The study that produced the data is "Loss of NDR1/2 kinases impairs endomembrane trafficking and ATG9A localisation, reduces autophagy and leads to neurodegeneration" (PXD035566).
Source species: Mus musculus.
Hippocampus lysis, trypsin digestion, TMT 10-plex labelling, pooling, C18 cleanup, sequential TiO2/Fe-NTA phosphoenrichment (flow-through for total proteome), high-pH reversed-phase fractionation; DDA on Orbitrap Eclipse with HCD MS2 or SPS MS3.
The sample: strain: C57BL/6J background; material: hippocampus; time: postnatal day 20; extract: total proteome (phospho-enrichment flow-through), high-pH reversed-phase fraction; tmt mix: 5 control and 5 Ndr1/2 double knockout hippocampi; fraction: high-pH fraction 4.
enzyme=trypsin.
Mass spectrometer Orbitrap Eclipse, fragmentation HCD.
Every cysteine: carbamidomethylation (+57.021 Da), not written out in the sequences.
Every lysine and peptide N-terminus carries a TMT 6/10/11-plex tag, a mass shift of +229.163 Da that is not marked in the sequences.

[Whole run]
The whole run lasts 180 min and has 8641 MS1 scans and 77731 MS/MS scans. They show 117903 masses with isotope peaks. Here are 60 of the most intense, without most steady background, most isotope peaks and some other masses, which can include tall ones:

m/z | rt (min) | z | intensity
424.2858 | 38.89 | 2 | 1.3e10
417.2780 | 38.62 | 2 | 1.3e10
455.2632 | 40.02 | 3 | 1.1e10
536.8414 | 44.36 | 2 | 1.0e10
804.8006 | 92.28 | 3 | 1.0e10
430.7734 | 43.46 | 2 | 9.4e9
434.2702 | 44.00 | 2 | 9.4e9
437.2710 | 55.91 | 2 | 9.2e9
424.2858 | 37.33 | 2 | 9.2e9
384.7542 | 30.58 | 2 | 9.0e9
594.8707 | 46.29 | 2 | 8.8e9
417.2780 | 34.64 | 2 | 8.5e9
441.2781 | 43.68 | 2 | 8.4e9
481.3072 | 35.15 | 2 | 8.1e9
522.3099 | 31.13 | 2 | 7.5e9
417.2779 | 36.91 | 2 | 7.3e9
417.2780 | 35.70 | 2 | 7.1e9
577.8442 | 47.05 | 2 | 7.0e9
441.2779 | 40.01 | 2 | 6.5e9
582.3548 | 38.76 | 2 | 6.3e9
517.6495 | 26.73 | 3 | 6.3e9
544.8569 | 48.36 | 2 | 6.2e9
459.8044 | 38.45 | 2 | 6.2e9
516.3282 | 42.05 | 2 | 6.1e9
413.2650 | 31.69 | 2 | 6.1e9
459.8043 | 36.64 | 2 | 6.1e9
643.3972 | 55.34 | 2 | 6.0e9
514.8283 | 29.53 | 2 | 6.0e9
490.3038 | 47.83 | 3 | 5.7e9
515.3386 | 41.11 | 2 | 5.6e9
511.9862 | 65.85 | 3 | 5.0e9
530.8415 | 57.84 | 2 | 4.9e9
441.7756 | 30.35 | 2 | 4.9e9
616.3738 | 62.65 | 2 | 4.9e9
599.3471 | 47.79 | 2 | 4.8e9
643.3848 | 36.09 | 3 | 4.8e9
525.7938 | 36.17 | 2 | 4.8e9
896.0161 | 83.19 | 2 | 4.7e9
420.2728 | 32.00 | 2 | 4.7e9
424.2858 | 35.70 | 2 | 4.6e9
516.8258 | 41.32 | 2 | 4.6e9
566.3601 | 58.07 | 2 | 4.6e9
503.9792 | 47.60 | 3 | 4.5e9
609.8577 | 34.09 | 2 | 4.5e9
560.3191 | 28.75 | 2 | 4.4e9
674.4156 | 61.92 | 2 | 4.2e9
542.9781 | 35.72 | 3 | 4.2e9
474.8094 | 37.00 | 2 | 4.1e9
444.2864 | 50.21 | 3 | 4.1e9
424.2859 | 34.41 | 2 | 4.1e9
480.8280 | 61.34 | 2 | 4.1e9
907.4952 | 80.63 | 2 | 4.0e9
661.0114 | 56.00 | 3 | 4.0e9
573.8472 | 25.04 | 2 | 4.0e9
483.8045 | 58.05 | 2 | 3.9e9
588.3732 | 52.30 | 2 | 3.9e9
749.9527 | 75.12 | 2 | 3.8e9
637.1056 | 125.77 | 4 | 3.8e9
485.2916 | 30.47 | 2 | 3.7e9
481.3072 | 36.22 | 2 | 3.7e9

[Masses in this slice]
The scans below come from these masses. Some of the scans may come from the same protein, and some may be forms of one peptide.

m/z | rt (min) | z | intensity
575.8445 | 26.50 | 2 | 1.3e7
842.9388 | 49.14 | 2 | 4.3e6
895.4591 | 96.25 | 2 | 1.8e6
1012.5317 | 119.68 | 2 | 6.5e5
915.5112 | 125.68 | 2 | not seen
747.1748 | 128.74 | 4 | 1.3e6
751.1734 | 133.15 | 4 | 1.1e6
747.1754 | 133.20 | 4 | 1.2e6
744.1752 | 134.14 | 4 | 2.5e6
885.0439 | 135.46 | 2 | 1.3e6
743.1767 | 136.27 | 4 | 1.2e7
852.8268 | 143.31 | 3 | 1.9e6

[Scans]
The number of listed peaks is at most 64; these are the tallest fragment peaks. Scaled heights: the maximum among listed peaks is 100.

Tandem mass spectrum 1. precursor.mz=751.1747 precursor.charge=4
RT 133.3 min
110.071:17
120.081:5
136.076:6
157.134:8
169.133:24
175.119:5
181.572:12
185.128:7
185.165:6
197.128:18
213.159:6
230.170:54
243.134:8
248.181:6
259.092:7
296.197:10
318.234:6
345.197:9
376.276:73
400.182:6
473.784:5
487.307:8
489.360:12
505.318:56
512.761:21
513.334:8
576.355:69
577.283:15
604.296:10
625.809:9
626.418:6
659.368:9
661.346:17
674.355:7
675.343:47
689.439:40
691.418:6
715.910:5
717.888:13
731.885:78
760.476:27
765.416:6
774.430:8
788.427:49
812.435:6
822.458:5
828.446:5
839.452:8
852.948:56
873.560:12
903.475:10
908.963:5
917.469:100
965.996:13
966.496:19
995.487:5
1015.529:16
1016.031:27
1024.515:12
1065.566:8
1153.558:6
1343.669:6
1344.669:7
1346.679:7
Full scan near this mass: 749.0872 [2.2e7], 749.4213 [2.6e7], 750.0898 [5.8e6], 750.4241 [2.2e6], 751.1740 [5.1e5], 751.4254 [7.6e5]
Identified fragments: 110.07: immonium H | 157.13: LA-CO internal | 169.13: PV-CO internal | 185.13: LA internal | 185.17: VL-CO internal | 197.13: PV internal | 213.16: VL internal | 230.17: tag ion | 243.13: LE internal | 259.09: EE internal | 296.20: PVV internal | 376.28: y1 | 487.31: y2-H2O | 505.32: y2 | 512.76: b6^2 | 576.36: y3 | 577.28: b7^2 | 625.81: b8^2 | 675.34: b9^2 | 689.44: y4 | 731.89: b10^2 | 760.48: y5 | 788.43: b11^2 | 812.44: b4 | 852.95: b12^2 | 873.56: y6 | 908.96: b13-NH3^2 | 917.47: b13^2 | 966.00: b14^2 | 966.50: b14^2 M+1 | 1015.53: b15^2 | 1016.03: b15^2 M+1 | 1024.52: b6 | 1153.56: b7
Sequence: AW[Dioxidation]RHPDEPVLLEEPVVLALAEK
Assignment confidence: strong, 85%
Runners-up: something else (very weak, 15%)

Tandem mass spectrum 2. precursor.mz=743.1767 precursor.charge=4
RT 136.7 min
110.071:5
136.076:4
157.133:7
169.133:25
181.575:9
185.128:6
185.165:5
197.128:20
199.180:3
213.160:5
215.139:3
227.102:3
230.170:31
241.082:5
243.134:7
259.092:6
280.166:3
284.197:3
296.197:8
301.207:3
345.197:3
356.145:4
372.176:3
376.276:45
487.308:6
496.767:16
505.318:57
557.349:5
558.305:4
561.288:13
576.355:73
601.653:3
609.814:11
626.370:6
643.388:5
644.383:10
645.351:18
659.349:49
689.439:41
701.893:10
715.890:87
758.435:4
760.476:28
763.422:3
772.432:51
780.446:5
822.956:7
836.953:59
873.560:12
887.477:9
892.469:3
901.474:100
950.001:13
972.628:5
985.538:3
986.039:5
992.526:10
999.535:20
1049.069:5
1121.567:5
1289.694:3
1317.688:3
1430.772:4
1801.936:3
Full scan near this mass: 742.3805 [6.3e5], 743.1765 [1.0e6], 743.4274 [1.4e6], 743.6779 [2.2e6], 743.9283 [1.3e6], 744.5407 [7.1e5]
Relative to scan 1, the neutral mass is about 31.99 Da lighter. The peaks in common include scan 1's y1, y2, y3, y4, y5 and y6. Shifted by that mass, divided by the ion's charge: that scan's b4 to 780.45, b6 to 992.53, b6^2 to 496.77, b7 to 1121.57, b7^2 to 561.29.
Identified fragments: 110.07: immonium H | 157.13: LA-CO internal | 169.13: PV-CO internal | 185.13: LA internal | 185.17: VL-CO internal | 197.13: PV internal | 213.16: VL internal | 215.14: LE-CO internal | 227.10: EP internal | 230.17: tag ion | 241.08: EE-H2O internal | 243.13: LE internal | 259.09: EE internal | 280.17: y3-NH3^2 | 284.20: VLA internal | 296.20: PVV internal | 301.21: b1 | 356.15: EEP internal | 372.18: LEE internal | 376.28: y1 | 487.31: y2-H2O | 496.77: b6^2 | 505.32: y2 | 558.31: b12^3 | 561.29: b7^2 | 576.36: y3 | 609.81: b8^2 | 643.39: b3 | 659.35: b9^2 | 689.44: y4 | 715.89: b10^2 | 760.48: y5 | 763.42: b4-NH3 | 772.43: b11^2 | 780.45: b4 | 836.95: b12^2 | 873.56: y6 | 892.47: b13-H2O^2 | 901.47: b13^2 | 950.00: b14^2 | 972.63: y7 | 992.53: b6 | 999.54: b15^2 | 1049.07: b16^2 | 1121.57: b7 | 1289.69: a9 | 1317.69: b9 | 1430.77: b10 | 1801.94: b13
Sequence: AWRHPDEPVLLEEPVVLALAEK
Assignment confidence: very strong, 99%

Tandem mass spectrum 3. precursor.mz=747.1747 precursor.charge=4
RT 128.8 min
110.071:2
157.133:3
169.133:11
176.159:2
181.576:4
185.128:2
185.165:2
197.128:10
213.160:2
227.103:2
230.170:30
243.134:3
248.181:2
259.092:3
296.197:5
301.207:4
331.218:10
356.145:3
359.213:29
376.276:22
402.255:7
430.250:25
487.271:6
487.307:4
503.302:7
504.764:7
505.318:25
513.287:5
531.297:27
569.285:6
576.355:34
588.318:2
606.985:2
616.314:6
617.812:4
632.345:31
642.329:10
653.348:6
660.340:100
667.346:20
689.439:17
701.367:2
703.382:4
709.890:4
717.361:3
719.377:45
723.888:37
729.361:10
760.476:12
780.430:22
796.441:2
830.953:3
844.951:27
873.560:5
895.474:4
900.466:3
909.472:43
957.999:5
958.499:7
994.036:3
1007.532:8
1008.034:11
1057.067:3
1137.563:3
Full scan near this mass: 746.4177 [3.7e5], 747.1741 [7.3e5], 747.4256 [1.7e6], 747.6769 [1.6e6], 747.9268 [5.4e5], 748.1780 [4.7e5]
Compared with scan 2, the neutral mass is about 15.99 Da heavier. The peaks in common include scan 2's b1, y1, y2, y3, y4, y5 and y6. Shifted by that mass, divided by the ion's charge: scan 2's b4 to 796.44, b6^2 to 504.76, b7 to 1137.56, b7^2 to 569.29, b8^2 to 617.81.
Identified fragments: 110.07: immonium H | 157.13: LA-CO internal | 169.13: PV-CO internal | 185.13: LA internal | 185.17: VL-CO internal | 197.13: PV internal | 213.16: VL internal | 227.10: EP internal | 230.17: tag ion | 243.13: LE internal | 259.09: EE internal | 296.20: PVV internal | 301.21: b1 | 356.15: EEP internal | 376.28: y1 | 487.31: y2-H2O | 504.76: b6^2 | 505.32: y2 | 569.29: b7^2 | 576.36: y3 | 617.81: b8^2 | 667.35: b9^2 | 689.44: y4 | 723.89: b10^2 | 760.48: y5 | 780.43: b11^2 | 796.44: b4 | 844.95: b12^2 | 873.56: y6 | 900.47: b13-H2O^2 | 909.47: b13^2 | 958.00: b14^2 | 958.50: b14^2 M+1 | 1007.53: b15^2 | 1008.03: b15^2 M+1 | 1057.07: b16^2 | 1137.56: b7
Sequence: AW[Oxidation]RHPDEPVLLEEPVVLALAEK
Assignment confidence: moderate, 65%
Runners-up: AWRH[Oxidation]PDEPVLLEEPVVLALAEK (very weak, 5%); something else (very weak, 30%)

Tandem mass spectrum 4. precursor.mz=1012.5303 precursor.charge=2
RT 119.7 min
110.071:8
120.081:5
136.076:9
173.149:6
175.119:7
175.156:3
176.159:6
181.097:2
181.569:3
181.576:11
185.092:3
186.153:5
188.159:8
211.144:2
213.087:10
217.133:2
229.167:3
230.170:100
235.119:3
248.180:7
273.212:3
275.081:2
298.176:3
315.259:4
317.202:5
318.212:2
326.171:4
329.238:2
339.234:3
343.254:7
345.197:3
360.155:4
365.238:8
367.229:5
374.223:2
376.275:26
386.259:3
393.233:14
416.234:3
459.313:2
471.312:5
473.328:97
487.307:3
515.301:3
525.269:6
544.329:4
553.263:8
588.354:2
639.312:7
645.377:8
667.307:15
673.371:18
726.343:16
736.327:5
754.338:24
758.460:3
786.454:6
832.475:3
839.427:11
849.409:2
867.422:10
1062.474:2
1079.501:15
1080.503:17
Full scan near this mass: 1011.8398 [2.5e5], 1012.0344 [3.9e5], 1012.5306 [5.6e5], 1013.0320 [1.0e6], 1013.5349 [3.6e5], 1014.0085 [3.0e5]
Identified fragments: 120.08: immonium F | 136.08: immonium Y | 185.09: PD-CO internal | 211.14: LP internal | 213.09: PD internal | 230.17: tag ion | 275.08: CN internal | 298.18: SLP internal | 326.17: LPD internal | 360.16: PFD internal | 365.24: a1 | 376.28: y1 | 393.23: b1 | 473.33: y2 | 525.27: a2 | 553.26: b2 | 588.35: y3 | 639.31: a3 | 667.31: b3 | 726.34: a4 | 736.33: b4-H2O | 754.34: b4 | 832.48: y5 | 839.43: a5 | 849.41: b5-H2O | 867.42: b5 | 1062.47: b7-NH3 | 1079.50: b7 | 1080.50: b7 M+1
Sequence: YCNSLPDIPFDPK
Assignment confidence: very strong, 99%

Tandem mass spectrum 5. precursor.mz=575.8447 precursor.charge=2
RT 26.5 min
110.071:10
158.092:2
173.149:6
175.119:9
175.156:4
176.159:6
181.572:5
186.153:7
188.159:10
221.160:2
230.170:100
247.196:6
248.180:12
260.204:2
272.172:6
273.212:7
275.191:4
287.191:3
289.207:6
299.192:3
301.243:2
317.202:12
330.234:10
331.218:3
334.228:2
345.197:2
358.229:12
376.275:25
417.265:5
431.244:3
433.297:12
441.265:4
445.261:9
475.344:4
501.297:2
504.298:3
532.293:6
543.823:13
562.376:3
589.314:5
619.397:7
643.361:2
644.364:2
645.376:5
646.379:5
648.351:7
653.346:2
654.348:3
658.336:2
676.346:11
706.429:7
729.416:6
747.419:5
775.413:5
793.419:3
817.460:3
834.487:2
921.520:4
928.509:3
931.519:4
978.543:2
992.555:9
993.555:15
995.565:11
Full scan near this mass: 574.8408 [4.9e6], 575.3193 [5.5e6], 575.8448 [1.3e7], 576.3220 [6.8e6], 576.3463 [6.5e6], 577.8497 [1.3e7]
Identified fragments: 230.17: tag ion | 289.21: a1 | 317.20: b1 | 376.28: y1 | 417.27: a2 | 445.26: b2 | 475.34: y2 | 504.30: a3 | 532.29: b3 | 562.38: y3 | 589.31: b4 | 619.40: y4 | 648.35: a5 | 658.34: b5-H2O | 676.35: b5 | 706.43: y5 | 747.42: a6 | 775.41: b6 | 817.46: y6-NH3 | 834.49: y6
Sequence: SQSGSVK
Assignment confidence: very strong, 99%

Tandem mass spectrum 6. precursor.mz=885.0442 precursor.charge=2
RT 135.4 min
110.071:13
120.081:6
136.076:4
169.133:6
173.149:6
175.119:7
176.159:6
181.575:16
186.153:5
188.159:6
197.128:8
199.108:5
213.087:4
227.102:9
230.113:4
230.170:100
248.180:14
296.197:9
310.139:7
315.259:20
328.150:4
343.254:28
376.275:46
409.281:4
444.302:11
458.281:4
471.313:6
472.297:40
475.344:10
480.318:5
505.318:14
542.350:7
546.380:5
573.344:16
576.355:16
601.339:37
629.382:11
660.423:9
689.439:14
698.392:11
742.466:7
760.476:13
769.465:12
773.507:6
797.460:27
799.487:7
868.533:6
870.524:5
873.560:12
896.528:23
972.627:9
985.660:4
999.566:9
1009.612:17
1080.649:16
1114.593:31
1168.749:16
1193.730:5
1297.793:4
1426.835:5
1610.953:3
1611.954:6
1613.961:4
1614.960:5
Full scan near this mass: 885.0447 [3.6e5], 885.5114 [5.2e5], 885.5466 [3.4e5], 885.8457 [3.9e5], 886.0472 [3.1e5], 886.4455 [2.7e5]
Relative to scan 2, this peptide measures about 1200.60 Da lighter. The peaks in common include scan 2's y1, y2, y3, y4, y5, y6 and y7. Moved by the same mass: scan 2's b13 to 601.34 (b3 here).
Identified fragments: 169.13: PV-CO internal | 197.13: PV internal | 199.11: EP-CO internal | 227.10: EP internal | 230.17: tag ion | 296.20: PVV internal | 315.26: a1 | 343.25: b1 | 376.28: y1 | 409.28: PVVL internal | 444.30: a2 | 472.30: b2 | 480.32: PVVLA internal | 505.32: y2 | 573.34: a3 | 576.36: y3 | 601.34: b3 | 689.44: y4 | 698.39: b4 | 742.47: y5-H2O | 760.48: y5 | 769.47: a5 | 797.46: b5 | 868.53: a6 | 873.56: y6 | 896.53: b6 | 972.63: y7 | 1009.61: b7 | 1080.65: b8 | 1168.75: y9 | 1193.73: b9 | 1297.79: y10 | 1426.84: y11
Sequence: LEEPVVLALAEK
Assignment confidence: very strong, 99%

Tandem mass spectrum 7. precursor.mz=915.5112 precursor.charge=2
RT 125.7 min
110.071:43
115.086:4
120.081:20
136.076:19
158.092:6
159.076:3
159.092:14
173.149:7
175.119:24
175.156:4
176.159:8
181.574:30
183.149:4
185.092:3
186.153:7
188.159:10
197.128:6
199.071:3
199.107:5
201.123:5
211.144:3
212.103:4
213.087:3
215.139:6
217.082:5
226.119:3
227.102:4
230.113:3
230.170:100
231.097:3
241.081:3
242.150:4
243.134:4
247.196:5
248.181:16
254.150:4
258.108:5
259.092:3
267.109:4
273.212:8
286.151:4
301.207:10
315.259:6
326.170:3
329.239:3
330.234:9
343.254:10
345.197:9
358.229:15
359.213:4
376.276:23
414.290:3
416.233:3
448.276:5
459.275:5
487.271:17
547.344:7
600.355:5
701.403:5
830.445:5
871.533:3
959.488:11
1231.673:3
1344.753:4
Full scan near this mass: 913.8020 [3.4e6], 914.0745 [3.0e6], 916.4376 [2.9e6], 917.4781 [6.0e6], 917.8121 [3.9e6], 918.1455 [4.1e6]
Identified fragments: 158.09: y1-NH3 | 175.12: y1 | 230.17: tag ion | 286.15: y2-NH3 | 330.23: a1 | 358.23: b1 | 459.28: a2 | 487.27: b2 | 600.36: b3 | 701.40: b4 | 830.45: b5 | 871.53: y8 | 959.49: b6
Sequence: QELTEELAGTILQR
Assignment confidence: very strong, 99%

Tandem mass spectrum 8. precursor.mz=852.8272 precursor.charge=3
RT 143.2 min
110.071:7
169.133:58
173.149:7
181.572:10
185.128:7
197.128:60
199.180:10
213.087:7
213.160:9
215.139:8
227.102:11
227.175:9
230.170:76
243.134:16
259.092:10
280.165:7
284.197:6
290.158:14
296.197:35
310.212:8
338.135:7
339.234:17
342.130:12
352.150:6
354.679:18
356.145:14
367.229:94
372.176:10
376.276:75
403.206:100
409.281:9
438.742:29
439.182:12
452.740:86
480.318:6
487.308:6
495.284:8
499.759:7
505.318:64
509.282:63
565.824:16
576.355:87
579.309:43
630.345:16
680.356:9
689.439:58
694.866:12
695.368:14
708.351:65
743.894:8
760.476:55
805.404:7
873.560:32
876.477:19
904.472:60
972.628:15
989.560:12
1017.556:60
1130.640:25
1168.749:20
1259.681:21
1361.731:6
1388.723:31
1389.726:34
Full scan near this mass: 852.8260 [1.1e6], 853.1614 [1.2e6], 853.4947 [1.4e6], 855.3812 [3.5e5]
Relative to scan 2, the neutral mass is about 413.22 Da lighter. The peaks in common include that scan's y1, y2, y3, y4, y5, y6 and y7. Moved by the same mass, divided by the ion's charge: scan 2's b4 to 367.23 (b1 here), b6 to 579.31 (b3 here), b6^2 to 290.16 (b3^2 here), b7 to 708.35 (b4 here), b7^2 to 354.68 (b4^2 here).
Identified fragments: 110.07: immonium H | 169.13: PV-CO internal | 185.13: LA internal | 197.13: PV internal | 199.18: LL-CO internal | 213.09: PD internal | 213.16: VL internal | 215.14: LE-CO internal | 227.10: EP internal | 227.18: LL internal | 230.17: tag ion | 243.13: LE internal | 259.09: EE internal | 280.17: y3-NH3^2 | 284.20: VLA internal | 290.16: b3^2 | 296.20: PVV internal | 310.21: PVL internal | 338.14: EEP-H2O internal | 339.23: a1 | 342.13: PDE internal | 354.68: b4^2 | 356.15: EEP internal | 367.23: b1 | 372.18: LEE internal | 376.28: y1 | 403.21: b5^2 | 409.28: PVVL internal | 439.18: PDEP internal | 452.74: b6^2 | 480.32: PVVLA internal | 487.31: y2-H2O | 505.32: y2 | 509.28: b7^2 | 565.82: b8^2 | 576.36: y3 | 579.31: b3 | 630.35: b9^2 | 680.36: a4 | 689.44: y4 | 694.87: b10^2 | 695.37: b10^2 M+1 | 708.35: b4 | 760.48: y5 | 805.40: b5 | 873.56: y6 | 876.48: a6 | 904.47: b6 | 972.63: y7 | 989.56: a7 | 1017.56: b7 | 1130.64: b8 | 1168.75: y9 | 1259.68: b9 | 1388.72: b10 | 1389.73: b10 M+1
Sequence: HPDEPVLLEEPVVLALAEK
Assignment confidence: very strong, 99%

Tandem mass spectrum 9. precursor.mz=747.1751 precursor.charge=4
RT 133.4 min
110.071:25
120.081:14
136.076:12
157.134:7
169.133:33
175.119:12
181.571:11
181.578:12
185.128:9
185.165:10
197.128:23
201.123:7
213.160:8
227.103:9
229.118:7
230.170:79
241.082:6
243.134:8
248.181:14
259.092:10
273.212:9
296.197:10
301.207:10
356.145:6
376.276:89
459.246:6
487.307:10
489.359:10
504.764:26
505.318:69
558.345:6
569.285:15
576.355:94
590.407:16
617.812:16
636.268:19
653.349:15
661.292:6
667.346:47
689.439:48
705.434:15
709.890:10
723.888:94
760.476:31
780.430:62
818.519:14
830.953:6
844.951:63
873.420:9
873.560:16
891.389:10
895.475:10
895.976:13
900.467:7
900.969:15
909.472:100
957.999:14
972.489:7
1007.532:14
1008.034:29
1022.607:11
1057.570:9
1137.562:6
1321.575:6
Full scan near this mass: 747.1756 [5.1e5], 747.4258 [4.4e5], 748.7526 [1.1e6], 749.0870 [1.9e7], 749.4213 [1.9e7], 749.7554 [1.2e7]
Relative to scan 2, the neutral mass is about 15.99 Da heavier. The peaks in common include scan 2's b1, y1, y2, y3, y4, y5 and y6. Shifted by that mass, divided by the ion's charge: that scan's b6^2 to 504.76, b7 to 1137.56, b7^2 to 569.29, b8^2 to 617.81, b9^2 to 667.35.
Identified fragments: 110.07: immonium H | 157.13: LA-CO internal | 169.13: PV-CO internal | 185.13: LA internal | 185.17: VL-CO internal | 197.13: PV internal | 213.16: VL internal | 227.10: EP internal | 230.17: tag ion | 241.08: EE-H2O internal | 243.13: LE internal | 259.09: EE internal | 273.21: a1 | 296.20: PVV internal | 301.21: b1 | 356.15: EEP internal | 376.28: y1 | 487.31: y2-H2O | 504.76: b6^2 | 505.32: y2 | 558.35: y3-H2O | 569.29: b7^2 | 576.36: y3 | 617.81: b8^2 | 667.35: b9^2 | 689.44: y4 | 723.89: b10^2 | 760.48: y5 | 780.43: b11^2 | 844.95: b12^2 | 873.56: y6 | 900.47: b13-H2O^2 | 909.47: b13^2 | 958.00: b14^2 | 1007.53: b15^2 | 1008.03: b15^2 M+1 | 1137.56: b7
Sequence: AW[Oxidation]RHPDEPVLLEEPVVLALAEK
Assignment confidence: weak, 60%
Runners-up: AWRHP[Oxidation]DEPVLLEEPVVLALAEK (very weak, 5%); AWRH[Oxidation]PDEPVLLEEPVVLALAEK (very weak, 5%); something else (very weak, 30%)

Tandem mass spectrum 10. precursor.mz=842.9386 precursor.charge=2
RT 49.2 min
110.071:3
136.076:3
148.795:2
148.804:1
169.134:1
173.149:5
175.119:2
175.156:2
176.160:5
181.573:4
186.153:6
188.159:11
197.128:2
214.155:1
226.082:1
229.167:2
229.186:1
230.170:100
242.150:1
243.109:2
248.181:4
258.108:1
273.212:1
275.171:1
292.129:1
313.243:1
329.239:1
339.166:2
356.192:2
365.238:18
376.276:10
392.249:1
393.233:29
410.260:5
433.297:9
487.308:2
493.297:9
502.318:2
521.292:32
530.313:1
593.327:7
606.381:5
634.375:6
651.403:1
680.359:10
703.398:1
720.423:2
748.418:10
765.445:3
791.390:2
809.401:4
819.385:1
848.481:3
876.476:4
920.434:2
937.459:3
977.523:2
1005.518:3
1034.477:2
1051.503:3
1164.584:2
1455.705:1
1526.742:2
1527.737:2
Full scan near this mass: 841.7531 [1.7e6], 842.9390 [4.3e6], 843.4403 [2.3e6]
Identified fragments: 136.08: immonium Y | 214.16: QL-CO internal | 230.17: tag ion | 242.15: QL internal | 243.11: NQ internal | 258.11: QE internal | 356.19: QLN internal | 365.24: a1 | 376.28: y1 | 393.23: b1 | 433.30: y2 | 493.30: a2 | 521.29: b2 | 593.33: y3 | 606.38: a3 | 634.38: b3 | 680.36: y4 | 720.42: a4 | 748.42: b4 | 791.39: y5-H2O | 809.40: y5 | 848.48: a5 | 876.48: b5 | 920.43: y6-NH3 | 937.46: y6 | 977.52: a6 | 1005.52: b6 | 1034.48: y7-NH3 | 1051.50: y7 | 1164.58: y8
Sequence: YQLNQESCGK
Assignment confidence: very strong, 99%

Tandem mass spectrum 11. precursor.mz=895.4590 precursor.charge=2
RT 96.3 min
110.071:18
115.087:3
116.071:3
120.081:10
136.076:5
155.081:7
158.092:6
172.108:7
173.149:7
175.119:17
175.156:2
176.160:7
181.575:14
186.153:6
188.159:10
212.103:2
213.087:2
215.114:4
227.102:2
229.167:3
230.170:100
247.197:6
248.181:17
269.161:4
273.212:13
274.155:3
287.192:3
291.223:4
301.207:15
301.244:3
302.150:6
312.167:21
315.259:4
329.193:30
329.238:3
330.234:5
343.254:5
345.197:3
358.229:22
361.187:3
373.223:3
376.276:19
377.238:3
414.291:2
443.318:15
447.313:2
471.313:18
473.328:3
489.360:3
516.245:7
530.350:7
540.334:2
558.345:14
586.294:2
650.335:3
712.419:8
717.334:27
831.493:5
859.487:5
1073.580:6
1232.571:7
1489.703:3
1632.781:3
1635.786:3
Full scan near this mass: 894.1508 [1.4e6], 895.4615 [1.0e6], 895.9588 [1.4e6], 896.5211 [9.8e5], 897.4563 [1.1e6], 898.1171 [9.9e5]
Identified fragments: 120.08: immonium F | 155.08: PG internal | 158.09: y1-NH3 | 175.12: y1 | 215.11: y2-NH3 | 227.10: EP internal | 230.17: tag ion | 273.21: a1 | 301.21: b1 | 302.15: PGF internal | 312.17: y3-NH3 | 329.19: y3 | 330.23: a2 | 358.23: b2 | 443.32: a3 | 471.31: b3 | 516.25: PGFVD internal | 530.35: a4 | 540.33: b4-H2O | 558.35: b4 | 586.29: y6 | 712.42: b6 | 717.33: y7 | 831.49: a7 | 859.49: b7 | 1073.58: b9 | 1232.57: y12 | 1489.70: y15
Sequence: AGLSPGFVDMGAEPGR
Assignment confidence: very strong, 99%

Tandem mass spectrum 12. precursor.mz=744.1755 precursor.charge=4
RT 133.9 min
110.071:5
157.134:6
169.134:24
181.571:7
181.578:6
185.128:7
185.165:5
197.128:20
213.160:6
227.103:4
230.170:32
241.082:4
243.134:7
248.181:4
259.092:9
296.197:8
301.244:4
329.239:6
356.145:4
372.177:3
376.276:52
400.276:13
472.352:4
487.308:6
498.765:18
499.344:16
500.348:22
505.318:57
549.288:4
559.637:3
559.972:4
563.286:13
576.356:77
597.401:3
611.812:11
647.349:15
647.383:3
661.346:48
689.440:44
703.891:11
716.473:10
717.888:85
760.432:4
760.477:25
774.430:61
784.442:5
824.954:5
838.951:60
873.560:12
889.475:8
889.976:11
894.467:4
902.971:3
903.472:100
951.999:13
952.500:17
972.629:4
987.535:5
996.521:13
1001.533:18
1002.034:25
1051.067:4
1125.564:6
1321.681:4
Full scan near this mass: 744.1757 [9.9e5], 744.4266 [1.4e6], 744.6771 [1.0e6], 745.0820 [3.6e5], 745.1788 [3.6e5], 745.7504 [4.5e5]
Against scan 2, this peptide measures about 4.00 Da heavier. Shared peaks include scan 2's y1, y2, y3, y4, y5, y6 and y7. Moved by the same mass, divided by the ion's charge: scan 2's b3 to 647.38, b4 to 784.44, b6 to 996.52, b6^2 to 498.77, b7 to 1125.56.
Identified fragments: 110.07: immonium H | 157.13: LA-CO internal | 169.13: PV-CO internal | 185.13: LA internal | 185.17: VL-CO internal | 197.13: PV internal | 213.16: VL internal | 227.10: EP internal | 230.17: tag ion | 241.08: EE-H2O internal | 243.13: LE internal | 259.09: EE internal | 296.20: PVV internal | 356.15: EEP internal | 372.18: LEE internal | 376.28: y1 | 487.31: y2-H2O | 498.77: b6^2 | 505.32: y2 | 559.64: b12^3 | 559.97: b12^3 M+1 | 563.29: b7^2 | 576.36: y3 | 611.81: b8^2 | 647.38: b3 | 661.35: b9^2 | 689.44: y4 | 717.89: b10^2 | 760.48: y5 | 774.43: b11^2 | 784.44: b4 | 838.95: b12^2 | 873.56: y6 | 894.47: b13-H2O^2 | 903.47: b13^2 | 952.00: b14^2 | 952.50: b14^2 M+1 | 972.63: y7 | 996.52: b6 | 1001.53: b15^2 | 1002.03: b15^2 M+1 | 1051.07: b16^2 | 1125.56: b7 | 1321.68: b9
Sequence: AW[Trp->Kynurenin]RHPDEPVLLEEPVVLALAEK
Assignment confidence: strong, 85%
Runners-up: something else (very weak, 15%)

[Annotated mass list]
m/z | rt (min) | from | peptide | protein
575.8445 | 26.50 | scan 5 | SQSGSVK | Myrip
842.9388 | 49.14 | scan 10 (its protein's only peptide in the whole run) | YQLNQESCGK | Cx3cl1 (rests on one peptide)
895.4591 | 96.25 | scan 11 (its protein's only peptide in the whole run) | AGLSPGFVDMGAEPGR | Lpcat4 (rests on one peptide)
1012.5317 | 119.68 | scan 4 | YCNSLPDIPFDPK | Paf1
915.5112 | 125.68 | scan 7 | QELTEELAGTILQR | Myrip
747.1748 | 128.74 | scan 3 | AW[Oxidation]RHPDEPVLLEEPVVLALAEK (uncertain) | Akr1a1, if the peptide is right
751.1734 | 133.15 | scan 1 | AW[Dioxidation]RHPDEPVLLEEPVVLALAEK | Akr1a1
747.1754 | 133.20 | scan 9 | AW[Oxidation]RHPDEPVLLEEPVVLALAEK (uncertain) | Akr1a1, if the peptide is right
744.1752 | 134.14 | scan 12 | AW[Trp->Kynurenin]RHPDEPVLLEEPVVLALAEK | Akr1a1
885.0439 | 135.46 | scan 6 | LEEPVVLALAEK | Akr1a1
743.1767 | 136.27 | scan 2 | AWRHPDEPVLLEEPVVLALAEK | Akr1a1
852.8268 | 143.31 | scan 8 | HPDEPVLLEEPVVLALAEK | Akr1a1

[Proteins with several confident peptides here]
- Scans 1, 2, 6, 8 and 12: 3 peptides of Aldo-keto reductase family 1 member A1 (Akr1a1, Q9JII6). These scans cover residues 219-240 of its 325 residues. Scans 3 and 9 may belong here too.
- Scans 5 and 7: 2 peptides of Rab effector MyRIP (Myrip, Q8K3I4). These scans cover residues 230-243 and 266-272 of its 856 residues.